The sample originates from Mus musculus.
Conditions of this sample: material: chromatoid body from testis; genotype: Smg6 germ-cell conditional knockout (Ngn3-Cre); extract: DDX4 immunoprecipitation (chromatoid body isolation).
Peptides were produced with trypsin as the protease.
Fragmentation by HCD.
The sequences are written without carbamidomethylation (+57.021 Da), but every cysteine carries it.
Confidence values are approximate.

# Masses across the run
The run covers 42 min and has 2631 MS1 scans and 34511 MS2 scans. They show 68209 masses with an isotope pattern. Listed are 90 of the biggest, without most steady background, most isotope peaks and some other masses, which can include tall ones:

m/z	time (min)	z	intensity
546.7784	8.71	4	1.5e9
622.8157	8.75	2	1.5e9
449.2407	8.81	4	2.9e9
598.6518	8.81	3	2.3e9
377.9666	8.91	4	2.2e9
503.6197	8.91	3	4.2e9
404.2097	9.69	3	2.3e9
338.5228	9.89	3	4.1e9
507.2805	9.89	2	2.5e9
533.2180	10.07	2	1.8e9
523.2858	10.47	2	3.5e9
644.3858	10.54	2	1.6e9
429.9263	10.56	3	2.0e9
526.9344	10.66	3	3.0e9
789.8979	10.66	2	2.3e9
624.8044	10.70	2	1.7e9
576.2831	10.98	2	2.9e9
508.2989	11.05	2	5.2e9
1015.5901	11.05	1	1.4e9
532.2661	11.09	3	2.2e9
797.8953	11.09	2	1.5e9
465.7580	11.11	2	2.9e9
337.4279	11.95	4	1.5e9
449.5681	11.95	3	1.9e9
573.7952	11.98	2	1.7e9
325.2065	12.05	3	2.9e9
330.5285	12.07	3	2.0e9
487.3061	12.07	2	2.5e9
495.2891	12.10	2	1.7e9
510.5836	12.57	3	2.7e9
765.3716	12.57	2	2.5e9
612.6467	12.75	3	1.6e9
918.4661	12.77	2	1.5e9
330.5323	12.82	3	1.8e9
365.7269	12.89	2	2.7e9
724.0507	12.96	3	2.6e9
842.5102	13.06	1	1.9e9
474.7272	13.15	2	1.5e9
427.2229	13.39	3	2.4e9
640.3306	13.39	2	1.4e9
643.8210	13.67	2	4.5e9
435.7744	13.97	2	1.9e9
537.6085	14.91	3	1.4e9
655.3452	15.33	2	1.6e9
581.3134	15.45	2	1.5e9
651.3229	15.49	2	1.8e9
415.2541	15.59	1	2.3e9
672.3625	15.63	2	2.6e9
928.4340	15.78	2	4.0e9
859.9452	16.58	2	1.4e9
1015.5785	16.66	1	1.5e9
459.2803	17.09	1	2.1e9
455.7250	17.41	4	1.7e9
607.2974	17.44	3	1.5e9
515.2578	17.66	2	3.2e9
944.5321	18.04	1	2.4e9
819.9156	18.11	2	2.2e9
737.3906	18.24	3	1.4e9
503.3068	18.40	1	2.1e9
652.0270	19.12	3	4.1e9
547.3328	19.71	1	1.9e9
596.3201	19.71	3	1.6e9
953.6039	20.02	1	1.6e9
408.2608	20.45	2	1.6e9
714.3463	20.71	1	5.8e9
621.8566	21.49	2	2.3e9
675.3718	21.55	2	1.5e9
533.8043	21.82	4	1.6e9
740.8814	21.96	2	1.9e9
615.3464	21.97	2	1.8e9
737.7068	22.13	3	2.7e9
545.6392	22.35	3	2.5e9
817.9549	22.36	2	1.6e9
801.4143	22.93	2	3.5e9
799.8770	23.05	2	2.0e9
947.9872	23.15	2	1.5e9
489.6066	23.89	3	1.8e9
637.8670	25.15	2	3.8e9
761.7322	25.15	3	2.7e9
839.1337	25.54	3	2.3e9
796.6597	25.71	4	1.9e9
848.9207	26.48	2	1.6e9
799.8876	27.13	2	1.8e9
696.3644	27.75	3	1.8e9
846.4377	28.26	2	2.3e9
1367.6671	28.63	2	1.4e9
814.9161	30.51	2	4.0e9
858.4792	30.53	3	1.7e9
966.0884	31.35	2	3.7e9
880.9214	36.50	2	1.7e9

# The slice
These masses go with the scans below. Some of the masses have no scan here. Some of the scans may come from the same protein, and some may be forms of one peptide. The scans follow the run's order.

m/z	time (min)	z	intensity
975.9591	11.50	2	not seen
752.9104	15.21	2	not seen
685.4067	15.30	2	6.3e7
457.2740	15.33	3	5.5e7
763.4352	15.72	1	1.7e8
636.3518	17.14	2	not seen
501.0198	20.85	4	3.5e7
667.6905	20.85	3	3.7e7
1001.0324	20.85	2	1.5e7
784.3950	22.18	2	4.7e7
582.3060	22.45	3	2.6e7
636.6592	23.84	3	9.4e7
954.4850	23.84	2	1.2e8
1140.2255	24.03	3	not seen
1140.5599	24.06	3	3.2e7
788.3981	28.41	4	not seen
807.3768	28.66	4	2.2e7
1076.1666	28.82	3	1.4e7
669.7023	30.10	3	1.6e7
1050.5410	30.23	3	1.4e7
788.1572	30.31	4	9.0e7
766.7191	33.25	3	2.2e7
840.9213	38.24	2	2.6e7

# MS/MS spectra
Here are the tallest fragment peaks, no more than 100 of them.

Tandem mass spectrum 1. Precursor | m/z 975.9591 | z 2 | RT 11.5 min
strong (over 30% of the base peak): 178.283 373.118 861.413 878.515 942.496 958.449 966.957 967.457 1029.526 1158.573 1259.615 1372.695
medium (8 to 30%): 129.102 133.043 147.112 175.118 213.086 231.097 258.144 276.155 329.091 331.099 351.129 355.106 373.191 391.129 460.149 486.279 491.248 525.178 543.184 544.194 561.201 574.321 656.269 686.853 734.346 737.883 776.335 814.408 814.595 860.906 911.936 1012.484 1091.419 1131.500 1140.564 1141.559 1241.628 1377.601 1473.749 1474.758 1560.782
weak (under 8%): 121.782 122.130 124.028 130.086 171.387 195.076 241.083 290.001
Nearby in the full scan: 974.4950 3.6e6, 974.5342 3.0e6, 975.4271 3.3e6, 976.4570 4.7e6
Marked peaks: 147.112 (y1 +K) | 276.155 (y2 +E) | 574.321 (y5 +GLQ) | 942.496 (y8 +PRN[Deamidated]) | 1029.526 (y9 +S) | 1158.573 (y10 +E) | 1259.615 (y11 +T) | 1372.695 (y12 +L) | 686.853 (y12++) | 1473.749 (y13 +T) | 1560.782 (y14 +S) | 860.906 (y15++ +C) | 231.097 (b2 +ET) | 391.129 (b3 +C) | 1377.601 (b12) | 129.102 (y1-H2O) | 130.086 (y1-NH3) | 258.144 (y2-H2O) | 1140.564 (y10-H2O) | 1141.559 (y10-NH3) | 1241.628 (y11-H2O) | 213.086 (b2-H2O) | 373.118 (b3-H2O) | 460.149 (b4-H2O) | 561.201 (b5-H2O) | 966.957 (parent-H2O++) | 967.457 (parent-NH3++) | 133.043 (imm C(cam))
Candidates, best first: {"ETCSTLTESPRN[Deamidated]GLQEK": "fairly high"}
Protein: Enhancer of mRNA-decapping protein 4 (Edc4, Q3UJB9)

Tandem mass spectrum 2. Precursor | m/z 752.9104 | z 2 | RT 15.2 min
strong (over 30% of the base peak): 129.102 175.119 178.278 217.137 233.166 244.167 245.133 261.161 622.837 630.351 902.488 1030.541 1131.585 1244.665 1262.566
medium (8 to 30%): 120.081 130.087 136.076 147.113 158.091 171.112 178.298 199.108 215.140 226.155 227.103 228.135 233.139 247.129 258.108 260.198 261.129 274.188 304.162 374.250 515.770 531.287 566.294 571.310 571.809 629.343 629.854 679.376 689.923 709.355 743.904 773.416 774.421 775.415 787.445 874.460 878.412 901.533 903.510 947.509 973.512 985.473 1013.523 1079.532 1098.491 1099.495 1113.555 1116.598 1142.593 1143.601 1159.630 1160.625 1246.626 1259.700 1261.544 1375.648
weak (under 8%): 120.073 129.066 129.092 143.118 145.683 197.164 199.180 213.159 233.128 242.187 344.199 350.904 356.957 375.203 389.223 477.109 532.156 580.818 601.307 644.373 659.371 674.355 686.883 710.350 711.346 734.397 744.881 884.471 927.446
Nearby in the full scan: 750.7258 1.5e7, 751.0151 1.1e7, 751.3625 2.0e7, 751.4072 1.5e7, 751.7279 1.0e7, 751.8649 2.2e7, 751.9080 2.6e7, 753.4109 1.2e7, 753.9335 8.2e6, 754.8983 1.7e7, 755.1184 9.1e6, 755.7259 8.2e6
Marked peaks: 147.113 (y1 +K) | 260.198 (y2 +L) | 787.445 (y6) | 973.512 (y8 +AD) | 1030.541 (y9 +G) | 515.770 (y9++) | 1131.585 (y10 +T) | 566.294 (y10++) | 1244.665 (y11 +I) | 622.837 (y11++) | 679.376 (y12++ +L) | 261.161 (b2 +FL) | 374.250 (b3 +I) | 1116.598 (b10) | 129.102 (y1-H2O) | 130.087 (y1-NH3) | 242.187 (y2-H2O) | 884.471 (y7-H2O) | 233.166 (a2) | 743.904 (parent-H2O++) | 120.081 (imm F)
Candidates, best first: {"FLITGADQNRELK": "high"}
Protein: Enhancer of mRNA-decapping protein 4 (Edc4, Q3UJB9)
Likely co-fragmented peptide: MLVQEKELQEVR, charge 2, m/z 751.41; its peaks: 175.119 (y1) | 245.133 (b2) | 274.188 (y2) | 344.199 (b3) | 531.287 (y4) | 601.307 (b5) | 644.373 (y5) | 773.416 (y6)

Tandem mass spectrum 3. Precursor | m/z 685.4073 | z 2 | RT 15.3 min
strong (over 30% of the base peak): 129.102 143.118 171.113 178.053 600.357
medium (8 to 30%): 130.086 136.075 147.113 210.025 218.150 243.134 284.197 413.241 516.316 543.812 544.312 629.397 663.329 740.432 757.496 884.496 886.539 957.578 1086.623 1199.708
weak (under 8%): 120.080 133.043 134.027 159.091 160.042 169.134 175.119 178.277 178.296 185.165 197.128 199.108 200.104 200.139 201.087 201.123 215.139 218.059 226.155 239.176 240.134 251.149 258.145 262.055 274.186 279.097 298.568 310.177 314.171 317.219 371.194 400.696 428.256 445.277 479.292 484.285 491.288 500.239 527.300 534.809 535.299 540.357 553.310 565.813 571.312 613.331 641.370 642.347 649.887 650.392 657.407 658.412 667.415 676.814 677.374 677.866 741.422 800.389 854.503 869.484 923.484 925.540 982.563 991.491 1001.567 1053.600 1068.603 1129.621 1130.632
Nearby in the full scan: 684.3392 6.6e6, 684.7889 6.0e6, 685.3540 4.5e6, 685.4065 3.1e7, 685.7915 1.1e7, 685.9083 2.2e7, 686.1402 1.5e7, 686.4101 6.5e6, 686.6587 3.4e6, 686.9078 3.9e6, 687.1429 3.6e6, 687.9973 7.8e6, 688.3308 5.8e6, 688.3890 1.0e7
Marked peaks: 147.113 (y1 +K) | 218.150 (y2 +A) | 317.219 (y3 +V) | 445.277 (y4 +Q) | 516.316 (y5 +A) | 629.397 (y6 +I) | 757.496 (y7 +K) | 886.539 (y8 +E) | 957.578 (y9 +A) | 479.292 (y9++) | 1086.623 (y10 +E) | 543.812 (y10++) | 1199.708 (y11 +I) | 600.357 (y11++) | 649.887 (y12++ +V) | 171.113 (b2 +AV) | 284.197 (b3 +I) | 413.241 (b4 +E) | 484.285 (b5 +A) | 613.331 (b6 +E) | 741.422 (b7 +K) | 854.503 (b8 +I) | 925.540 (b9 +A) | 1053.600 (b10 +Q) | 527.300 (b10++) | 129.102 (y1-H2O) | 130.086 (y1-NH3) | 200.139 (y2-H2O) | 201.123 (y2-NH3) | 428.256 (y4-NH3) | 1068.603 (y10-H2O) | 534.809 (y10-H2O++) | 535.299 (y10-NH3++) | 641.370 (y12-NH3++) | 143.118 (a2) | 200.104 (internal AQ) | 201.087 (internal EA) | 215.139 (internal IE-CO) | 240.134 (internal EK-H2O) | 243.134 (internal IE) | 258.145 (internal EK) | 314.171 (internal IEA) | 544.312 (y10++ 13C) | 650.392 (y12++ 13C)
Candidates, best first: {"AVIEAEKIAQVAK": "high"}
Protein: Erlin-1 (Erlin1, Q91X78)

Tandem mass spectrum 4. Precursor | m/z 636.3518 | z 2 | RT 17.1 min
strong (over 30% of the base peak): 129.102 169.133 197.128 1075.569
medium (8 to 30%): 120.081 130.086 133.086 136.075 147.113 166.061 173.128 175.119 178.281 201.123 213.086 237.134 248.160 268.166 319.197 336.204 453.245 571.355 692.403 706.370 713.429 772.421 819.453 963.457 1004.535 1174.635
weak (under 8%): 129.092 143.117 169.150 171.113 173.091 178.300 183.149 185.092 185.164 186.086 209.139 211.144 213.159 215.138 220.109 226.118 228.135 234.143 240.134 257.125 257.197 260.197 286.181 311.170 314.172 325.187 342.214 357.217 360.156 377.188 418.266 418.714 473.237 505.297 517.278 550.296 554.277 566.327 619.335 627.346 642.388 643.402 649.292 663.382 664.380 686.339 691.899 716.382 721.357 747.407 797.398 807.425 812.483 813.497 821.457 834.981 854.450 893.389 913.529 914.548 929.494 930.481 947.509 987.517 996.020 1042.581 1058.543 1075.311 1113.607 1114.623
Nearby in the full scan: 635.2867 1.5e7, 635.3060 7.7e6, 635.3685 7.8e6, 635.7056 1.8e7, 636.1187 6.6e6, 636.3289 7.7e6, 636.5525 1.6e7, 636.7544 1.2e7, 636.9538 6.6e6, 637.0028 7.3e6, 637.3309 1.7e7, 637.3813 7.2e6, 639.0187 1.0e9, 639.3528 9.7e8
Marked peaks: 147.113 (y1 +K) | 248.160 (y2 +T) | 319.197 (y3 +A) | 418.266 (y4 +V) | 505.297 (y5 +S) | 619.335 (y6 +N) | 706.370 (y7 +S) | 819.453 (y8 +L) | 947.509 (y9 +Q) | 1004.535 (y10 +G) | 1075.569 (y11 +A) | 1174.635 (y12 +V) | 197.128 (b2 +PV) | 268.166 (b3 +A) | 325.187 (b4 +G) | 453.245 (b5 +Q) | 566.327 (b6 +L) | 129.102 (y1-H2O) | 130.086 (y1-NH3) | 929.494 (y9-H2O) | 930.481 (y9-NH3) | 987.517 (y10-NH3) | 1058.543 (y11-NH3) | 169.133 (a2) | 627.346 (parent-H2O++) | 143.117 (internal VA-CO) | 171.113 (internal VA) | 173.091 (internal AT) | 173.128 (internal LS-CO) | 186.086 (internal GQ) | 201.123 (internal LS) | 228.135 (internal VAG) | 257.125 (internal AGQ)
Candidates, best first: {"PVAGQLSNSVATK": "high"}
Protein: Enhancer of mRNA-decapping protein 4 (Edc4, Q3UJB9)

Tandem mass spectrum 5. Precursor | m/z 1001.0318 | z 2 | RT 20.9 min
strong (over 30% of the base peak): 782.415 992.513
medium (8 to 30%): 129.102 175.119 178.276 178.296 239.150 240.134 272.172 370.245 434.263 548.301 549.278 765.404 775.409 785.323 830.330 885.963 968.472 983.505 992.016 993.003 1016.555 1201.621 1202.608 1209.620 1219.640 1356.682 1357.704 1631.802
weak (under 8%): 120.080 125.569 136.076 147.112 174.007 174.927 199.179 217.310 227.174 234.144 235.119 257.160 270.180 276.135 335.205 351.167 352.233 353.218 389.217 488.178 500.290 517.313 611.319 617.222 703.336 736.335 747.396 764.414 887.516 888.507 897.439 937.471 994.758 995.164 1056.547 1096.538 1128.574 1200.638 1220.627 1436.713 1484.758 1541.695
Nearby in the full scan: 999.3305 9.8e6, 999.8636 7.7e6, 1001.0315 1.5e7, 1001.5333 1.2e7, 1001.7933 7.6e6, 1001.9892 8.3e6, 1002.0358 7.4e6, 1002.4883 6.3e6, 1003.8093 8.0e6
Marked peaks: 147.112 (y1 +K) | 234.144 (y2 +S) | 434.263 (y4 +SL) | 548.301 (y5 +N) | 782.415 (y7 +PH) | 897.439 (y8 +D) | 968.472 (y9 +A) | 1096.538 (y10 +Q) | 1209.620 (y11 +L) | 1356.682 (y12 +F) | 1484.758 (y13 +Q) | 1631.802 (y14 +F) | 257.160 (b2 +QK) | 370.245 (b3 +L) | 517.313 (b4 +F) | 1219.640 (b10) | 129.102 (y1-H2O) | 764.414 (y7-H2O) | 239.150 (b2-H2O) | 240.134 (b2-NH3) | 352.233 (b3-H2O) | 353.218 (b3-NH3) | 500.290 (b4-NH3) | 775.409 (b6-NH3) | 887.516 (b7-H2O) | 888.507 (b7-NH3) | 1016.555 (b8-NH3) | 1201.621 (b10-H2O) | 1202.608 (b10-NH3) | 1436.713 (b12-NH3) | 992.016 (parent-H2O++) | 992.513 (parent-NH3++) | 235.119 (internal PH) | 276.135 (internal FQ) | 389.217 (internal LFQ) | 549.278 (internal PHNSL) | 120.080 (imm F)
Candidates, best first: {"QKLFQFLQADPHNSLSK": "high"}
Protein: Enhancer of mRNA-decapping protein 4 (Edc4, Q3UJB9)

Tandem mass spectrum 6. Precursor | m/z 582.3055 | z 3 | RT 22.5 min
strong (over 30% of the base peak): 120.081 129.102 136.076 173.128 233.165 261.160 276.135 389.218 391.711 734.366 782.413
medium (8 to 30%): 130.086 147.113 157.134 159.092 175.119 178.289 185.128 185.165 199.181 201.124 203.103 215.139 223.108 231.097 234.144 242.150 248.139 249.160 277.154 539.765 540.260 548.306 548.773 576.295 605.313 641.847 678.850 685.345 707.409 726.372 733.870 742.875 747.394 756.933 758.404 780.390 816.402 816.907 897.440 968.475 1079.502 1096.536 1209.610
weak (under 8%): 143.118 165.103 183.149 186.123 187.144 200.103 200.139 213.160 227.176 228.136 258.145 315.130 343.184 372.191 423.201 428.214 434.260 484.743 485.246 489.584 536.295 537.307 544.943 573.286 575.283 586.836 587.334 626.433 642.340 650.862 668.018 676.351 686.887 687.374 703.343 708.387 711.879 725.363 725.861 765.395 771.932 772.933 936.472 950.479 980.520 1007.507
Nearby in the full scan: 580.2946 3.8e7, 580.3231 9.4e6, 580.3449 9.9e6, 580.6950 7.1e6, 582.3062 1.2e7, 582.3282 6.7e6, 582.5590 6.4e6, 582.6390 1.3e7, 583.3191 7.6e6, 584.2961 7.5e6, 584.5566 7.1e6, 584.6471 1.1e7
Relative to scan 5, this peptide measures about 256.15 Da lighter. Recurring here: that scan's y2, y4, y5, y7, y8, y9, y10 and y11. Moved by the same mass: scan 5's b4 to 261.160 (b2 here).
Marked peaks: 147.113 (y1 +K) | 234.144 (y2 +S) | 434.260 (y4 +SL) | 548.306 (y5 +N) | 343.184 (y6++ +H) | 782.413 (y7 +P) | 391.711 (y7++) | 897.440 (y8 +D) | 968.475 (y9 +A) | 484.743 (y9++) | 1096.536 (y10 +Q) | 548.773 (y10++) | 1209.610 (y11 +L) | 605.313 (y11++) | 678.850 (y12++ +F) | 742.875 (y13++ +Q) | 816.402 (y14++ +F) | 261.160 (b2 +LF) | 389.218 (b3 +Q) | 129.102 (y1-H2O) | 130.086 (y1-NH3) | 765.395 (y7-NH3) | 950.479 (y9-H2O) | 1079.502 (y10-NH3) | 539.765 (y10-H2O++) | 540.260 (y10-NH3++) | 733.870 (y13-H2O++) | 734.366 (y13-NH3++) | 372.191 (b3-NH3) | 233.165 (a2) | 576.295 (parent-H2O+++) | 173.128 (internal SL-CO) | 200.103 (internal QA) | 201.124 (internal SL) | 242.150 (internal LQ) | 248.139 (internal FQ-CO) | 276.135 (internal FQ) | 315.130 (internal QAD) | 423.201 (internal FQF) | 428.214 (internal LQAD) | 120.081 (imm F) | 485.246 (y9++ 13C) | 816.907 (y14++ 13C)
Candidates, best first: {"LFQFLQADPHNSLSK": "high"}
Protein: Enhancer of mRNA-decapping protein 4 (Edc4, Q3UJB9)

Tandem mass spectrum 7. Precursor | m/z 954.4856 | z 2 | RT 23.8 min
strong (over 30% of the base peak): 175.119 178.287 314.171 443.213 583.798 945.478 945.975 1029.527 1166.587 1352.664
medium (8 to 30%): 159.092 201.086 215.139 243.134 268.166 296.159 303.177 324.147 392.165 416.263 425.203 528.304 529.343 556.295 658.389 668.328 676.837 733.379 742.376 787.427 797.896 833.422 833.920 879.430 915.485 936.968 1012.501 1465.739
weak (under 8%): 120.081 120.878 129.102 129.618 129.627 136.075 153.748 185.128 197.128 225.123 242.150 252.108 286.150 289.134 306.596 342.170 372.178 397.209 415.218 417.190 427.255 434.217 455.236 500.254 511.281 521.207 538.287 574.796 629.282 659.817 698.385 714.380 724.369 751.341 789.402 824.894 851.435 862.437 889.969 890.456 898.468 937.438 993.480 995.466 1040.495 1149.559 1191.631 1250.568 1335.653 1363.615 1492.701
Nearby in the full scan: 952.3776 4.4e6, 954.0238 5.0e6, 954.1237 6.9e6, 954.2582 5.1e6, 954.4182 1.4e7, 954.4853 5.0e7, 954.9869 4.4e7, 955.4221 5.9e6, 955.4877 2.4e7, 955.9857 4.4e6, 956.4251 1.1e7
Marked peaks: 175.119 (y1 +R) | 303.177 (y2 +Q) | 416.263 (y3 +L) | 529.343 (y4 +L) | 658.389 (y5 +E) | 787.427 (y6 +E) | 915.485 (y7 +Q) | 1029.527 (y8 +N) | 1166.587 (y9 +H) | 583.798 (y9++) | 1352.664 (y10 +W) | 676.837 (y10++) | 1465.739 (y11 +L) | 733.379 (y11++) | 797.896 (y12++ +E) | 833.422 (y13++ +A) | 889.969 (y14++ +L) | 243.134 (b2 +EL) | 314.171 (b3 +A) | 443.213 (b4 +E) | 556.295 (b5 +L) | 742.376 (b6 +W) | 879.430 (b7 +H) | 993.480 (b8 +N) | 1250.568 (b10 +QE) | 1492.701 (b12 +EL) | 286.150 (y2-NH3) | 898.468 (y7-NH3) | 1012.501 (y8-NH3) | 1149.559 (y9-NH3) | 574.796 (y9-H2O++) | 1335.653 (y10-NH3) | 668.328 (y10-NH3++) | 824.894 (y13-NH3++) | 225.123 (b2-H2O) | 296.159 (b3-H2O) | 425.203 (b4-H2O) | 538.287 (b5-H2O) | 724.369 (b6-H2O) | 215.139 (a2) | 415.218 (a4) | 528.304 (a5) | 714.380 (a6) | 851.435 (a7) | 945.478 (parent-H2O++) | 945.975 (parent-NH3++) | 185.128 (internal LA) | 201.086 (internal AE) | 242.150 (internal LQ) | 252.108 (internal HN) | 324.147 (internal WH) | 372.178 (internal EEL) | 427.255 (internal LAEL) | 159.092 (imm W) | 833.920 (y13++ 13C)
Candidates, best first: {"ELAELWHNQEELLQR": "high"}
Protein: Enhancer of mRNA-decapping protein 4 (Edc4, Q3UJB9)

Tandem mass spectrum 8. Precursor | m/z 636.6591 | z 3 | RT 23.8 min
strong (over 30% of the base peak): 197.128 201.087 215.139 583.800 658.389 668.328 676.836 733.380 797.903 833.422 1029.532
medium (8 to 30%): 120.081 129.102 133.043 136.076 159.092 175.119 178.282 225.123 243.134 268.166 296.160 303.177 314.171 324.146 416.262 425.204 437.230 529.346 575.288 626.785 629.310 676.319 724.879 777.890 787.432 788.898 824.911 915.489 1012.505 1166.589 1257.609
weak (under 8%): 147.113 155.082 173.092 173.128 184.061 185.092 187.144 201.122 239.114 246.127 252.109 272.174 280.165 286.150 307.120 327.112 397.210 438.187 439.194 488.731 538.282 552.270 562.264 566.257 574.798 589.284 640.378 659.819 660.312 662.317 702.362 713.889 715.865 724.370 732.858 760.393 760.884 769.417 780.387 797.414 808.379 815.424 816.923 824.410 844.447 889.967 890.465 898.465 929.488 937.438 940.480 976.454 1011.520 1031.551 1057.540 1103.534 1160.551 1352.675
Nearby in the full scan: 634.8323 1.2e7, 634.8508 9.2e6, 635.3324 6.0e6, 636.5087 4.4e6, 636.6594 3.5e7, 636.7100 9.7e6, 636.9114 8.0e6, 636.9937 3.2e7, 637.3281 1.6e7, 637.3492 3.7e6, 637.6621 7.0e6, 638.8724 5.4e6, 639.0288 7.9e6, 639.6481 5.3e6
Same neutral mass as scan 7, in a different charge state and at about the same time. The peaks in common include scan 7's y9, y9++, y10, y10++, y11++, y12++, y13++ and y14++.
Marked peaks: 175.119 (y1 +R) | 303.177 (y2 +Q) | 416.262 (y3 +L) | 529.346 (y4 +L) | 658.389 (y5 +E) | 787.432 (y6 +E) | 915.489 (y7 +Q) | 1029.532 (y8 +N) | 1166.589 (y9 +H) | 583.800 (y9++) | 1352.675 (y10 +W) | 676.836 (y10++) | 733.380 (y11++ +L) | 797.903 (y12++ +E) | 833.422 (y13++ +A) | 889.967 (y14++ +L) | 243.134 (b2 +EL) | 314.171 (b3 +A) | 286.150 (y2-NH3) | 640.378 (y5-H2O) | 769.417 (y6-H2O) | 898.465 (y7-NH3) | 1011.520 (y8-H2O) | 1012.505 (y8-NH3) | 574.798 (y9-H2O++) | 575.288 (y9-NH3++) | 668.328 (y10-NH3++) | 788.898 (y12-H2O++) | 824.410 (y13-H2O++) | 824.911 (y13-NH3++) | 225.123 (b2-H2O) | 296.160 (b3-H2O) | 425.204 (b4-H2O) | 538.282 (b5-H2O) | 724.370 (b6-H2O) | 976.454 (b8-NH3) | 488.731 (b8-NH3++) | 1103.534 (b9-H2O) | 552.270 (b9-H2O++) | 215.139 (a2) | 173.092 (internal AE-CO) | 201.087 (internal AE) | 252.109 (internal HN) | 324.146 (internal WH) | 437.230 (internal LWH) | 438.187 (internal WHN) | 159.092 (imm W) | 890.465 (y14++ 13C)
Candidates, best first: {"ELAELWHNQEELLQR": "high"}
Protein: Enhancer of mRNA-decapping protein 4 (Edc4, Q3UJB9)

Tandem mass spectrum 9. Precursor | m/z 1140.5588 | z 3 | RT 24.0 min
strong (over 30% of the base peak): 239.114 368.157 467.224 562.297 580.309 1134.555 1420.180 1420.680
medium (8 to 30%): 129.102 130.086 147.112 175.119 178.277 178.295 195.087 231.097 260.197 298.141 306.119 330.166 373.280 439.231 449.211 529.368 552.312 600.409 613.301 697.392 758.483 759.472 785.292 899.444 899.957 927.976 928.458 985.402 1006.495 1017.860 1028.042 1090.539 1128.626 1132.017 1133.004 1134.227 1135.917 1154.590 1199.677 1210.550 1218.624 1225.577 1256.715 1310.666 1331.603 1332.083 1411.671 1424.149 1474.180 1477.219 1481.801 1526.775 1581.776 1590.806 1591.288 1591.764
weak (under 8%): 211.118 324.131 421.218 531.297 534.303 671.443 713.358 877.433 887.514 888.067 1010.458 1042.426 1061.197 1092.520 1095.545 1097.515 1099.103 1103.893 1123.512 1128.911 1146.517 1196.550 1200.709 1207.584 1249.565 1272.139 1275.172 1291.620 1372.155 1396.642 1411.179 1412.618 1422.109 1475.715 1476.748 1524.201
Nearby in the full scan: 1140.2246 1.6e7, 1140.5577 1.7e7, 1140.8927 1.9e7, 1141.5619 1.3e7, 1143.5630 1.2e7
Marked peaks: 147.112 (y1 +K) | 260.197 (y2 +I) | 373.280 (y3 +L) | 529.368 (y5 +GV) | 600.409 (y6 +A) | 671.443 (y7 +A) | 758.483 (y8 +S) | 887.514 (y9 +E) | 1199.677 (y13) | 1256.715 (y14 +G) | 697.392 (y15++ +H) | 927.976 (y20++) | 1028.042 (y22++ +SL) | 1207.584 (y25++ +EN[Deamidated]D) | 1372.155 (y28++ +AEE) | 1420.680 (y29++ +P) | 1477.219 (y30++ +L) | 1526.775 (y31++ +V) | 1591.288 (y32++ +E) | 239.114 (b2 +HT) | 368.157 (b3 +E) | 467.224 (b4 +V) | 580.309 (b5 +L) | 877.433 (b8 +PAE) | 439.231 (b8++) | 1006.495 (b9 +E) | 1146.517 (b22++) | 1210.550 (b24++ +GA) | 1331.603 (b26++ +LE) | 1524.201 (b31++) | 129.102 (y1-H2O) | 130.086 (y1-NH3) | 1411.671 (y29-H2O++) | 449.211 (b4-H2O) | 562.297 (b5-H2O) | 211.118 (a2) | 552.312 (a5) | 1134.555 (parent-H2O+++) | 195.087 (internal HG) | 231.097 (internal TE) | 298.141 (internal PAE) | 330.166 (internal TEV)
Candidates, best first: {"HTEVLPAEEEN[Deamidated]DSLGTESSHGAGALESAAGVLIK": "low", "HTEVLPAEEENDSLGTESSHGAGALESAAGVLIK picked at isotope +1": "very low"}
Protein: Enhancer of mRNA-decapping protein 4 (Edc4, Q3UJB9), if the peptide is right

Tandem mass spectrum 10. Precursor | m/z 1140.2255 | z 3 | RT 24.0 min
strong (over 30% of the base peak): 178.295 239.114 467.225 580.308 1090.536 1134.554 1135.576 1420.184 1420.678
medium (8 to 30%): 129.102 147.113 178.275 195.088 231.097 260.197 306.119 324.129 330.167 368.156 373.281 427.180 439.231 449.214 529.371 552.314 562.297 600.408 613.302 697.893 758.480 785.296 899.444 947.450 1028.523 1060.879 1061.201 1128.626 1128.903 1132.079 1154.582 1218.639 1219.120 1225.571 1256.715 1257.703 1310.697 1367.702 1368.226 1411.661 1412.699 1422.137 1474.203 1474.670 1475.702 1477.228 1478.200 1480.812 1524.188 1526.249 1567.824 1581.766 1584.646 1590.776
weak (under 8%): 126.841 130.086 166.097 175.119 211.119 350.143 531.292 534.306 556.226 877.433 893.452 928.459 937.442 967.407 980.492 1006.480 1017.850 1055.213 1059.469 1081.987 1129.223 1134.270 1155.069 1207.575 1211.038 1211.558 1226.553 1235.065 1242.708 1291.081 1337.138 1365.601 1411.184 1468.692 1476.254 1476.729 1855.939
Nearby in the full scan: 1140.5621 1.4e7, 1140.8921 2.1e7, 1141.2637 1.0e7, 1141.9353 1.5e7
Marked peaks: 147.113 (y1 +K) | 260.197 (y2 +I) | 373.281 (y3 +L) | 529.371 (y5 +GV) | 600.408 (y6 +A) | 758.480 (y8 +SA) | 1256.715 (y14) | 1480.812 (y16 +SH) | 1420.184 (y29++) | 1476.729 (y30++ +L) | 1526.249 (y31++ +V) | 1590.776 (y32++ +E) | 239.114 (b2 +HT) | 368.156 (b3 +E) | 467.225 (b4 +V) | 580.308 (b5 +L) | 877.433 (b8 +PAE) | 1006.480 (b9 +E) | 1081.987 (b20++) | 129.102 (y1-H2O) | 130.086 (y1-NH3) | 1411.184 (y29-H2O++) | 1411.661 (y29-NH3++) | 1581.766 (y32-H2O++) | 350.143 (b3-H2O) | 449.214 (b4-H2O) | 562.297 (b5-H2O) | 1365.601 (b27-H2O++) | 211.119 (a2) | 439.231 (a4) | 552.314 (a5) | 1134.554 (parent-NH3+++) | 195.088 (internal HG) | 231.097 (internal TE) | 330.167 (internal TEV) | 427.180 (internal PAEE) | 556.226 (internal PAEEE) | 1420.678 (y29++ 13C) | 1477.228 (y30++ 13C)
Candidates, best first: {"HTEVLPAEEENDSLGTESSHGAGALESAAGVLIK": "fairly high"}
Protein: Enhancer of mRNA-decapping protein 4 (Edc4, Q3UJB9)

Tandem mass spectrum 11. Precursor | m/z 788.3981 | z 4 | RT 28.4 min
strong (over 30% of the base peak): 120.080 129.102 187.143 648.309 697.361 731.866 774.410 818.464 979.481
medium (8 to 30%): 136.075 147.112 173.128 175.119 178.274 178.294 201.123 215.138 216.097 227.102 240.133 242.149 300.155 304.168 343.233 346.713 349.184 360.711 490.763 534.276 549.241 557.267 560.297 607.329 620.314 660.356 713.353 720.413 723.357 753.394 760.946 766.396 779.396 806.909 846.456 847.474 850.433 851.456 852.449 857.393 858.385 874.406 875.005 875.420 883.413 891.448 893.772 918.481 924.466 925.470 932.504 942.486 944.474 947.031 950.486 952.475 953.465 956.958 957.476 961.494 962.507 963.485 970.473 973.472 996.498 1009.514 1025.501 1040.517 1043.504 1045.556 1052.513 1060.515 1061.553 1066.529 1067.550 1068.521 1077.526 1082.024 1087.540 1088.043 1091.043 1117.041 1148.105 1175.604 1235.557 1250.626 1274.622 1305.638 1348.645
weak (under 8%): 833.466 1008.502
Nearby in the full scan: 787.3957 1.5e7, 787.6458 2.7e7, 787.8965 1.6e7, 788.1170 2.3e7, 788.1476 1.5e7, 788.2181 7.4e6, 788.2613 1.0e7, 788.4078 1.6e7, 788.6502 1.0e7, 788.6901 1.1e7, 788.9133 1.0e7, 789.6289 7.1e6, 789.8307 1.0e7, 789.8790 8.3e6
Marked peaks: 175.119 (y1 +R) | 697.361 (y6) | 349.184 (y6++) | 857.393 (y7 +C) | 970.473 (y8 +L) | 891.448 (y15++) | 956.958 (y16++ +M) | 1025.501 (y17++ +H) | 1082.024 (y18++ +L) | 1274.622 (y22++) | 979.481 (y26+++) | 215.138 (b2 +TL) | 875.420 (b9) | 961.494 (b18++) | 1091.043 (b20++ +QM) | 893.772 (b24+++) | 952.475 (y8-H2O) | 953.465 (y8-NH3) | 187.143 (a2) | 300.155 (internal GEL)
Candidates, best first: {"TLGSLMGSQLLHMRPGELQMLCPQEAPR": "fairly high"}
Protein: Epidermal growth factor receptor kinase substrate 8-like protein 3 (Eps8l3, Q91WL0)

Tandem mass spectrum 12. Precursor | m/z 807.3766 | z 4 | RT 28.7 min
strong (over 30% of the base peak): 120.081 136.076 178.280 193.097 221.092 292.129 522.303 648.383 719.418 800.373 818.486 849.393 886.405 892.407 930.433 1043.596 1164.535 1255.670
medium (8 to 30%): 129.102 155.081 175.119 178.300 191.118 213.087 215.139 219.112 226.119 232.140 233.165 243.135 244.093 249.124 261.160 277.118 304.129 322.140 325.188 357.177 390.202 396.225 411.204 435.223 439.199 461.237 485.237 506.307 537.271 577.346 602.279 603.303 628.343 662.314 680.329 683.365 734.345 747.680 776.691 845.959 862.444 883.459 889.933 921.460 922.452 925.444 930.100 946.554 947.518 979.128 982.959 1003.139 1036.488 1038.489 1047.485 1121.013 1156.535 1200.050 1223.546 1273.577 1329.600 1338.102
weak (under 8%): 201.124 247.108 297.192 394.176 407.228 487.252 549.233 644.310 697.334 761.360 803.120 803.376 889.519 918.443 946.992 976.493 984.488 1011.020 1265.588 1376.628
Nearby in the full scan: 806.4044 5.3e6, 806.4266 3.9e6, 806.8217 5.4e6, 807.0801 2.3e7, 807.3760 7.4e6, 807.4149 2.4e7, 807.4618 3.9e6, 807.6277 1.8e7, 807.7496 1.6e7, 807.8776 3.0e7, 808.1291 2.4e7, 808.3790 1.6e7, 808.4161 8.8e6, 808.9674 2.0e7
Marked peaks: 175.119 (y1 +R) | 232.140 (y2 +G) | 603.303 (y5 +EIE) | 734.345 (y6 +M) | 862.444 (y7 +K) | 976.493 (y8 +N) | 1223.546 (y10 +SC) | 761.360 (y13++ +ALN) | 889.933 (y15++ +KE) | 925.444 (y16++ +A) | 982.959 (y17++ +D) | 1047.485 (y18++ +E) | 1121.013 (y19++ +F) | 747.680 (y19+++) | 1164.535 (y20++ +S) | 776.691 (y20+++) | 1200.050 (y21++ +A) | 800.373 (y21+++) | 1273.577 (y22++ +F) | 849.393 (y22+++) | 1338.102 (y23++ +E) | 892.407 (y23+++) | 930.100 (y24+++ +I) | 979.128 (y25+++ +F) | 221.092 (b2 +GY) | 292.129 (b3 +A) | 439.199 (b4 +F) | 1038.489 (y18-H2O++) | 1329.600 (y23-NH3++) | 193.097 (a2) | 411.204 (a4) | 803.120 (parent-NH3++++) | 191.118 (internal AF-CO) | 215.139 (internal IE-CO) | 219.112 (internal AF) | 233.165 (internal FI-CO) | 243.135 (internal IE) | 249.124 (internal EF-CO) | 261.160 (internal FI) | 277.118 (internal EF) | 390.202 (internal FIE) | 461.237 (internal AFIE) | 537.271 (internal FIEF) | 120.081 (imm F) | 136.076 (imm Y) | 803.376 (parent-NH3++++ 13C) | 930.433 (y24+++ 13C)
Candidates, best first: {"GYAFIEFASFEDAKEALNSCNKMEIEGR": "high"}
Protein: Nucleolin (Ncl, P09405)
Likely co-fragmented peptide: ASYISSAQLDQPDPGAVAAAAIFR, charge 3, m/z 807.08; its peaks: 322.140 (b3) | 435.223 (b4) | 506.307 (y4) | 577.346 (y5) | 648.383 (y6) | 680.329 (b7) | 719.418 (y7) | 818.486 (y8) | 889.519 (y9) | 1036.488 (b10) | 1043.596 (y11) | 1255.670 (y13) | 1376.628 (b13)

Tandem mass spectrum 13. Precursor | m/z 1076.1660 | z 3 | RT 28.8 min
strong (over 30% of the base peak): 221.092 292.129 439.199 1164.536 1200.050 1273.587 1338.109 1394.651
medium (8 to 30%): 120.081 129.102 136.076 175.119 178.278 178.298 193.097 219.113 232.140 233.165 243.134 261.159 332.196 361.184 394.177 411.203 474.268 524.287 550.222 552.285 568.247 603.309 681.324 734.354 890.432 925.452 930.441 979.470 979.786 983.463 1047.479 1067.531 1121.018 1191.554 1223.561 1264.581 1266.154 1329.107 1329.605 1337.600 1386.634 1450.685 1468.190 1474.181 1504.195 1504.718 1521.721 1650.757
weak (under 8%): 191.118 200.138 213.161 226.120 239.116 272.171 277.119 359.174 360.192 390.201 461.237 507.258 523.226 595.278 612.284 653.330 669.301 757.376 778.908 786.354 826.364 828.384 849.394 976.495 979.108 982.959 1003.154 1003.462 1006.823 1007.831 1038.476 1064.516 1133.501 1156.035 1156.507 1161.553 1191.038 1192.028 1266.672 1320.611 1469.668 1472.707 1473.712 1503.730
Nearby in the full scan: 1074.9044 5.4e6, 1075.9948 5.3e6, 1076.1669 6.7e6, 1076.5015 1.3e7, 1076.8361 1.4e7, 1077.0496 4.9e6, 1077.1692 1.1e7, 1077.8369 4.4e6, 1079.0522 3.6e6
The same neutral mass as scan 12, in a different charge state and at about the same time. The peaks in common include that scan's y16++, y17++, y18++, y19++, y20++, y21++, y22++ and y23++.
Marked peaks: 175.119 (y1 +R) | 232.140 (y2 +G) | 361.184 (y3 +E) | 474.268 (y4 +I) | 603.309 (y5 +E) | 734.354 (y6 +M) | 976.495 (y8 +NK) | 1223.561 (y10 +SC) | 612.284 (y10++) | 1337.600 (y11 +N) | 669.301 (y11++) | 1450.685 (y12 +L) | 1521.721 (y13 +A) | 1650.757 (y14 +E) | 925.452 (y16++ +AK) | 982.959 (y17++ +D) | 1047.479 (y18++ +E) | 1121.018 (y19++ +F) | 1164.536 (y20++ +S) | 1200.050 (y21++ +A) | 1273.587 (y22++ +F) | 1338.109 (y23++ +E) | 1394.651 (y24++ +I) | 1468.190 (y25++ +F) | 1503.730 (y26++ +A) | 221.092 (b2 +GY) | 292.129 (b3 +A) | 439.199 (b4 +F) | 552.285 (b5 +I) | 681.324 (b6 +E) | 828.384 (b7 +F) | 1038.476 (y18-H2O++) | 1156.035 (y20-NH3++) | 1191.038 (y21-H2O++) | 1191.554 (y21-NH3++) | 1264.581 (y22-H2O++) | 1329.107 (y23-H2O++) | 1329.605 (y23-NH3++) | 193.097 (a2) | 411.203 (a4) | 524.287 (a5) | 653.330 (a6) | 191.118 (internal AF-CO) | 200.138 (internal AK) | 219.113 (internal AF) | 233.165 (internal FI-CO) | 243.134 (internal IE) | 261.159 (internal FI) | 277.119 (internal EF) | 332.196 (internal AFI) | 390.201 (internal FIE) | 461.237 (internal AFIE) | 120.081 (imm F) | 136.076 (imm Y) | 983.463 (y17++ 13C)
Candidates, best first: {"GYAFIEFASFEDAKEALNSCNKMEIEGR": "high"}
Protein: Nucleolin (Ncl, P09405)

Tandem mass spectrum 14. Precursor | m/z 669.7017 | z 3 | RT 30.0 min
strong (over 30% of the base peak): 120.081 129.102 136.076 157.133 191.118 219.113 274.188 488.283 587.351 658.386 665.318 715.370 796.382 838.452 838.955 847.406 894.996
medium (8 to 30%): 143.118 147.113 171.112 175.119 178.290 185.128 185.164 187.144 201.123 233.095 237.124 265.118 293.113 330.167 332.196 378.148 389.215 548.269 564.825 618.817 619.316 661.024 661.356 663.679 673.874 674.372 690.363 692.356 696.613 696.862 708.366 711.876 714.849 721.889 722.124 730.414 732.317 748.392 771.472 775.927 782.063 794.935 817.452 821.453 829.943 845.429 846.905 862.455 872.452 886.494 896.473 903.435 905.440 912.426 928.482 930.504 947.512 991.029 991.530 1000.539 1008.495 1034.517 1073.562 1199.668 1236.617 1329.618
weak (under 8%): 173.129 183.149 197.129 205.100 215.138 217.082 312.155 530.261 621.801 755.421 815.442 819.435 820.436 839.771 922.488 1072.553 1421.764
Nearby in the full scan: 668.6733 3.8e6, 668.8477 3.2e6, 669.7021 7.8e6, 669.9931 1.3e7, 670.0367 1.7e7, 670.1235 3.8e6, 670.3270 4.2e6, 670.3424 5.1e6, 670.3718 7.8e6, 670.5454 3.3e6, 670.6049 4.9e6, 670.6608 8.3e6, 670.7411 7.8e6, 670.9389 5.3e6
Marked peaks: 175.119 (y1 +R) | 274.188 (y2 +V) | 389.215 (y3 +D) | 488.283 (y4 +V) | 587.351 (y5 +V) | 658.386 (y6 +A) | 771.472 (y7 +L) | 886.494 (y8 +D) | 1000.539 (y9 +N) | 564.825 (y10++ +K) | 1199.668 (y11 +A) | 673.874 (y12++ +F) | 730.414 (y13++ +L) | 794.935 (y14++ +E) | 838.452 (y15++ +S) | 894.996 (y16++ +I) | 930.504 (y17++ +A) | 219.113 (b2 +FA) | 332.196 (b3 +I) | 548.269 (b5 +SE) | 661.356 (b6 +L) | 1236.617 (b11) | 618.817 (b11++) | 829.943 (y15-NH3++) | 530.261 (b5-H2O) | 191.118 (a2) | 143.118 (internal AV-CO) | 157.133 (internal AI-CO) | 171.112 (internal AV) | 173.129 (internal IS-CO) | 185.128 (internal AI) | 201.123 (internal IS) | 217.082 (internal SE) | 312.155 (internal ISE-H2O) | 330.167 (internal ISE) | 120.081 (imm F) | 619.316 (b11++ 13C) | 674.372 (y12++ 13C) | 838.955 (y15++ 13C)
Candidates, best first: {"FAISELFAKNDLAVVDVR": "high"}
Protein: Nucleolin (Ncl, P09405)

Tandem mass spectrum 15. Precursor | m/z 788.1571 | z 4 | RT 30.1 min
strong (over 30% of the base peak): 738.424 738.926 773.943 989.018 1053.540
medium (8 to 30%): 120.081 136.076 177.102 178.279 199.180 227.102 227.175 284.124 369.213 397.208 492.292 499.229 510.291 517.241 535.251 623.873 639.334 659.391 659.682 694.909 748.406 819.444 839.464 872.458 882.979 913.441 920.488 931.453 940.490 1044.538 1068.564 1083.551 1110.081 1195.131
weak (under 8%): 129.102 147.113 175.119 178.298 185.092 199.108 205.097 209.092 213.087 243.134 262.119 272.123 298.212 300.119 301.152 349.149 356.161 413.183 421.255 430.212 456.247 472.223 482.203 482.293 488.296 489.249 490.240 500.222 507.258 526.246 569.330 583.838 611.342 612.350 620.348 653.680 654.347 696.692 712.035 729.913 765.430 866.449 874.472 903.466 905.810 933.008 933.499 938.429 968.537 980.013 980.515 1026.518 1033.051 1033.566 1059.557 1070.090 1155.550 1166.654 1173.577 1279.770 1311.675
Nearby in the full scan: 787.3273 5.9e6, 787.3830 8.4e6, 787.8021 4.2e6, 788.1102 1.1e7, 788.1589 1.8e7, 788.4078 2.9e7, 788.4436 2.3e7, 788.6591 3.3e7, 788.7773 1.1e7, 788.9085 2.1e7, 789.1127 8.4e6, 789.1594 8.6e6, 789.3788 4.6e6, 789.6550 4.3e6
Marked peaks: 175.119 (y1 +R) | 488.296 (y8++) | 623.873 (y11++ +SAL) | 659.391 (y12++ +A) | 694.909 (y13++ +A) | 738.424 (y14++ +S) | 773.943 (y15++ +A) | 839.464 (y16++ +M) | 882.979 (y17++ +S) | 940.490 (y18++ +D) | 989.018 (y19++ +P) | 659.682 (y19+++) | 1053.540 (y20++ +E) | 1110.081 (y21++ +I) | 1195.131 (y23++ +GL) | 872.458 (y25+++ +PE) | 205.097 (b2 +GF) | 262.119 (b3 +G) | 349.149 (b4 +S) | 535.251 (b6 +SV) | 931.453 (b10) | 1044.538 (b11 +I) | 1173.577 (b12 +E) | 729.913 (y14-NH3++) | 765.430 (y15-NH3++) | 874.472 (y17-NH3++) | 980.013 (y19-H2O++) | 517.241 (b6-H2O) | 913.441 (b10-H2O) | 1026.518 (b11-H2O) | 177.102 (a2) | 507.258 (a6) | 185.092 (internal SP) | 199.108 (internal PE-CO) | 209.092 (internal PE-H2O) | 213.087 (internal PD) | 227.102 (internal PE) | 243.134 (internal IE) | 284.124 (internal PEG) | 300.119 (internal PDS) | 301.152 (internal ASAA) | 397.208 (internal PEGL) | 510.291 (internal PEGLI) | 639.334 (internal PEGLIE) | 120.081 (imm F) | 738.926 (y14++ 13C) | 980.515 (y19-H2O++ 13C)
Candidates, best first: {"GFGSSVPEGLIEPDSMASAASALHLLSPRPR": "high"}
Protein: Enhancer of mRNA-decapping protein 4 (Edc4, Q3UJB9) (or a close relative)
Likely co-fragmented peptide: LLAEAALQKLDLYTAQQAFVR, charge 3, m/z 788.11; its peaks: 227.175 (b2) | 298.212 (b3) | 421.255 (y3) | 492.292 (y4) | 569.330 (b6) | 620.348 (y5) | 748.406 (y6) | 819.444 (y7) | 920.488 (y8) | 1083.551 (y9) | 1311.675 (y11)

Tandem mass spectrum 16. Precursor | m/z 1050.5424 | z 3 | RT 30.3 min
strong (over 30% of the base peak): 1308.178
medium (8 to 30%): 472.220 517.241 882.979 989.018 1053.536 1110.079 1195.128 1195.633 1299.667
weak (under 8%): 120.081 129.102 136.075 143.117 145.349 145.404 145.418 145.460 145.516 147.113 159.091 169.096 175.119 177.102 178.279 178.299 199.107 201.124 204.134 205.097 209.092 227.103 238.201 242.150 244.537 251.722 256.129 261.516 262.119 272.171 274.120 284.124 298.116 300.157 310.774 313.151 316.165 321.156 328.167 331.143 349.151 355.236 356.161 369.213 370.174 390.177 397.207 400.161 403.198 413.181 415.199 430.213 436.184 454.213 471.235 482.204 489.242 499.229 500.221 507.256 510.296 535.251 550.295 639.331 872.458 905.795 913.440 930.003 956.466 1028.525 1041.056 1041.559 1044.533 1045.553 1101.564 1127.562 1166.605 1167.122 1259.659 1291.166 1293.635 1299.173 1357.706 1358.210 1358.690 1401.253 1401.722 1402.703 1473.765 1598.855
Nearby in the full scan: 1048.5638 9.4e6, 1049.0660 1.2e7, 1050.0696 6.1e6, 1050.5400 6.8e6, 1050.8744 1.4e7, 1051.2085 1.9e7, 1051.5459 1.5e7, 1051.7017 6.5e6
The same neutral mass as scan 15, at another charge and at about the same time. Shared peaks include scan 15's b6, b11, y1, y17++, y19++, y20++, y21++ and y23++.
Marked peaks: 175.119 (y1 +R) | 272.171 (y2 +P) | 882.979 (y17++) | 989.018 (y19++ +PD) | 1053.536 (y20++ +E) | 1110.079 (y21++ +I) | 1166.605 (y22++ +L) | 1195.128 (y23++ +G) | 1259.659 (y24++ +E) | 1308.178 (y25++ +P) | 1357.706 (y26++ +V) | 1401.253 (y27++ +S) | 205.097 (b2 +GF) | 262.119 (b3 +G) | 349.151 (b4 +S) | 436.184 (b5 +S) | 535.251 (b6 +V) | 1044.533 (b11) | 1101.564 (y21-NH3++) | 1299.173 (y25-H2O++) | 1299.667 (y25-NH3++) | 331.143 (b4-H2O) | 517.241 (b6-H2O) | 913.440 (b10-H2O) | 177.102 (a2) | 321.156 (a4) | 507.256 (a6) | 199.107 (internal PE-CO) | 201.124 (internal LS) | 209.092 (internal PE-H2O) | 227.103 (internal PE) | 284.124 (internal PEG) | 300.157 (internal EGL) | 397.207 (internal PEGL) | 639.331 (internal PEGLIE) | 120.081 (imm F) | 1195.633 (y23++ 13C) | 1358.210 (y26++ 13C)
Candidates, best first: {"GFGSSVPEGLIEPDSMASAASALHLLSPRPR": "fairly high"}
Protein: Enhancer of mRNA-decapping protein 4 (Edc4, Q3UJB9) (or a close relative)

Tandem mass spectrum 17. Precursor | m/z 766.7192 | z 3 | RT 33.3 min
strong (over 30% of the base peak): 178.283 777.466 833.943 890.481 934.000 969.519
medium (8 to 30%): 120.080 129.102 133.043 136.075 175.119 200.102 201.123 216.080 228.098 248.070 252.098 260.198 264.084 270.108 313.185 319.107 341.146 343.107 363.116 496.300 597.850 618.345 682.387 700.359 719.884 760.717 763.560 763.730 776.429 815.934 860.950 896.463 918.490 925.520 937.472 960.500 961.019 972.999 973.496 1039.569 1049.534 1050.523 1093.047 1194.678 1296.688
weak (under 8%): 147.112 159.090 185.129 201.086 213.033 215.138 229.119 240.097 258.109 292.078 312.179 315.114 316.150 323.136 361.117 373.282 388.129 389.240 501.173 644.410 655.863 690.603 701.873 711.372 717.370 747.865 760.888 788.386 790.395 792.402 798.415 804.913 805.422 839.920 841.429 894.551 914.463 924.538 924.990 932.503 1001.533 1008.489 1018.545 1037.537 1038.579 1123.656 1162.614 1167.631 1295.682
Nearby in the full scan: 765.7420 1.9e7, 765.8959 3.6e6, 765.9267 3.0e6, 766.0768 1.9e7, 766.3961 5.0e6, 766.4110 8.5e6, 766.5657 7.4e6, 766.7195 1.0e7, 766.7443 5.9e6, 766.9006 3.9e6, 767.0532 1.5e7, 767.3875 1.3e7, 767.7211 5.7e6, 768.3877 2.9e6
Marked peaks: 147.112 (y1 +K) | 260.198 (y2 +L) | 373.282 (y3 +I) | 644.410 (y5 +RD) | 894.551 (y7 +HL) | 1123.656 (y9 +TQ) | 597.850 (y10++ +A) | 719.884 (y12++ +ED) | 776.429 (y13++ +I) | 833.943 (y14++ +D) | 890.481 (y15++ +I) | 934.000 (y16++ +S) | 969.519 (y17++ +A) | 1049.534 (y18++ +C) | 1093.047 (y19++ +S) | 201.086 (b2 +[Acetyl]-AS) | 361.117 (b3 +C) | 129.102 (y1-H2O) | 711.372 (y12-NH3++) | 924.990 (y16-H2O++) | 343.107 (b3-H2O) | 501.173 (b5-H2O) | 760.717 (parent-H2O+++) | 316.150 (internal SID) | 319.107 (internal SCA) | 133.043 (imm C(cam))
Candidates, best first: {"[Acetyl]-ASCASIDIEDATQHLRDILK": "high"}
Protein: Enhancer of mRNA-decapping protein 4 (Edc4, Q3UJB9)
Likely co-fragmented peptide: CMALAQLLVEQNFPAIAIHR, charge 3, m/z 765.74; its peaks: 175.119 (y1) | 292.078 (b2) | 312.179 (y2) | 363.116 (b3) | 496.300 (y4) | 924.538 (y8) | 1038.579 (y9) | 1295.682 (y11)

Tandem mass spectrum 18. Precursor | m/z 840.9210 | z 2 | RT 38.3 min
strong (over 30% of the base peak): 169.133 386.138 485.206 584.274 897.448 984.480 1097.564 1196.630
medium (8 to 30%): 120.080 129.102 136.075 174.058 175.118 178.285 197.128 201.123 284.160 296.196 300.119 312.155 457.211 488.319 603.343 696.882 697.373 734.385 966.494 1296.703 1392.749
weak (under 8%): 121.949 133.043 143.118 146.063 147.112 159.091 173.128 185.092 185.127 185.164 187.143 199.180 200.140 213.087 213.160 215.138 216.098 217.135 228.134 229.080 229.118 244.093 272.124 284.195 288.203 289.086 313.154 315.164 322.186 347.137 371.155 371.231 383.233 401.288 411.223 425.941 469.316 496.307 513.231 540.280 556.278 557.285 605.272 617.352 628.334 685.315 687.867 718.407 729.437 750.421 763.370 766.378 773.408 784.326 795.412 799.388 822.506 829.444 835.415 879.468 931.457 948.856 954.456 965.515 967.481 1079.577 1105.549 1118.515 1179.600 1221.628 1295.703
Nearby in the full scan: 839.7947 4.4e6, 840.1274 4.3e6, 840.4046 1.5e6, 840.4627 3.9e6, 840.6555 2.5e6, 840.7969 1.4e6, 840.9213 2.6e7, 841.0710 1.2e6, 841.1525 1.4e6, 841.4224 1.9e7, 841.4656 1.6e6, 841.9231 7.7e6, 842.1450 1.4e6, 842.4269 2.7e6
Marked peaks: 175.118 (y1 +R) | 288.203 (y2 +L) | 401.288 (y3 +L) | 488.319 (y4 +S) | 603.343 (y5 +D) | 734.385 (y6 +M) | 897.448 (y7 +Y) | 984.480 (y8 +S) | 1097.564 (y9 +L) | 1196.630 (y10 +V) | 1295.703 (y11 +V) | 1392.749 (y12 +P) | 696.882 (y12++) | 174.058 (b1 +[Acetyl]-M) | 289.086 (b2 +D) | 386.138 (b3 +P) | 485.206 (b4 +V) | 584.274 (b5 +V) | 540.280 (y9-H2O++) | 1179.600 (y10-NH3) | 766.378 (b7-H2O) | 146.063 (a1) | 457.211 (a4) | 556.278 (a5) | 169.133 (internal PV-CO) | 173.128 (internal LS-CO) | 185.092 (internal DP-CO) | 185.164 (internal VL-CO) | 197.128 (internal PV) | 201.123 (internal LS) | 213.087 (internal DP) | 213.160 (internal VL) | 296.196 (internal PVV) | 312.155 (internal DPV) | 411.223 (internal DPVV) | 136.075 (imm Y) | 1296.703 (y11 13C)
Candidates, best first: {"[Acetyl]-MDPVVLSYMDSLLR": "high"}
Protein: Sentrin-specific protease 8 (Senp8, Q9D2Z4)

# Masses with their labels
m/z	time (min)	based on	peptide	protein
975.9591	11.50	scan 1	ETCSTLTESPRN[Deamidated]GLQEK	Edc4
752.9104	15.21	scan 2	FLITGADQNRELK	Edc4
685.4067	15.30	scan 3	AVIEAEKIAQVAK	Erlin1
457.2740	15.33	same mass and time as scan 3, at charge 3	AVIEAEKIAQVAK	Erlin1
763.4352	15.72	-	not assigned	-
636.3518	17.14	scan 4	PVAGQLSNSVATK	Edc4
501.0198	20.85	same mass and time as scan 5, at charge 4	QKLFQFLQADPHNSLSK	Edc4
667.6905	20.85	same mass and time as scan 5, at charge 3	QKLFQFLQADPHNSLSK	Edc4
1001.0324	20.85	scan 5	QKLFQFLQADPHNSLSK	Edc4
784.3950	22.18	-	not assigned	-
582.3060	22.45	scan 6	LFQFLQADPHNSLSK	Edc4
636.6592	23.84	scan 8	ELAELWHNQEELLQR	Edc4
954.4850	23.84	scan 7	ELAELWHNQEELLQR	Edc4
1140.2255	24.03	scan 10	HTEVLPAEEENDSLGTESSHGAGALESAAGVLIK	Edc4
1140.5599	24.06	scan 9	HTEVLPAEEEN[Deamidated]DSLGTESSHGAGALESAAGVLIK (only a guess)	Edc4, if the peptide is right
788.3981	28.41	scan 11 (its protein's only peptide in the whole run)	TLGSLMGSQLLHMRPGELQMLCPQEAPR	Eps8l3 (rests on one peptide)
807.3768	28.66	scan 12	GYAFIEFASFEDAKEALNSCNKMEIEGR	Ncl
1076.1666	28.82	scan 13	GYAFIEFASFEDAKEALNSCNKMEIEGR	Ncl
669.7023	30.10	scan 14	FAISELFAKNDLAVVDVR	Ncl
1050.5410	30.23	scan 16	GFGSSVPEGLIEPDSMASAASALHLLSPRPR	Edc4 (or a close relative)
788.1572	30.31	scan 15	GFGSSVPEGLIEPDSMASAASALHLLSPRPR	Edc4 (or a close relative)
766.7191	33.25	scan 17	[Acetyl]-ASCASIDIEDATQHLRDILK	Edc4
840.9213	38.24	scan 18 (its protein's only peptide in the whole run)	[Acetyl]-MDPVVLSYMDSLLR	Senp8 (rests on one peptide)

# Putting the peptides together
- Scans 1, 2, 4, 5, 6, 7, 8, 10, 15, 16 and 17: 9 peptides of Enhancer of mRNA-decapping protein 4 (Edc4, Q3UJB9). These scans cover residues 2-21, 369-381, 474-507, 759-789, 841-857, 965-979, 1066-1078 and 1372-1388 of its 1406 residues. 1 of the peptides could also come from a close relative. Scan 9 may belong here too.
- Scans 12, 13 and 14: 2 peptides of Nucleolin (Ncl, P09405). These scans cover residues 327-344 and 525-552 of its 707 residues.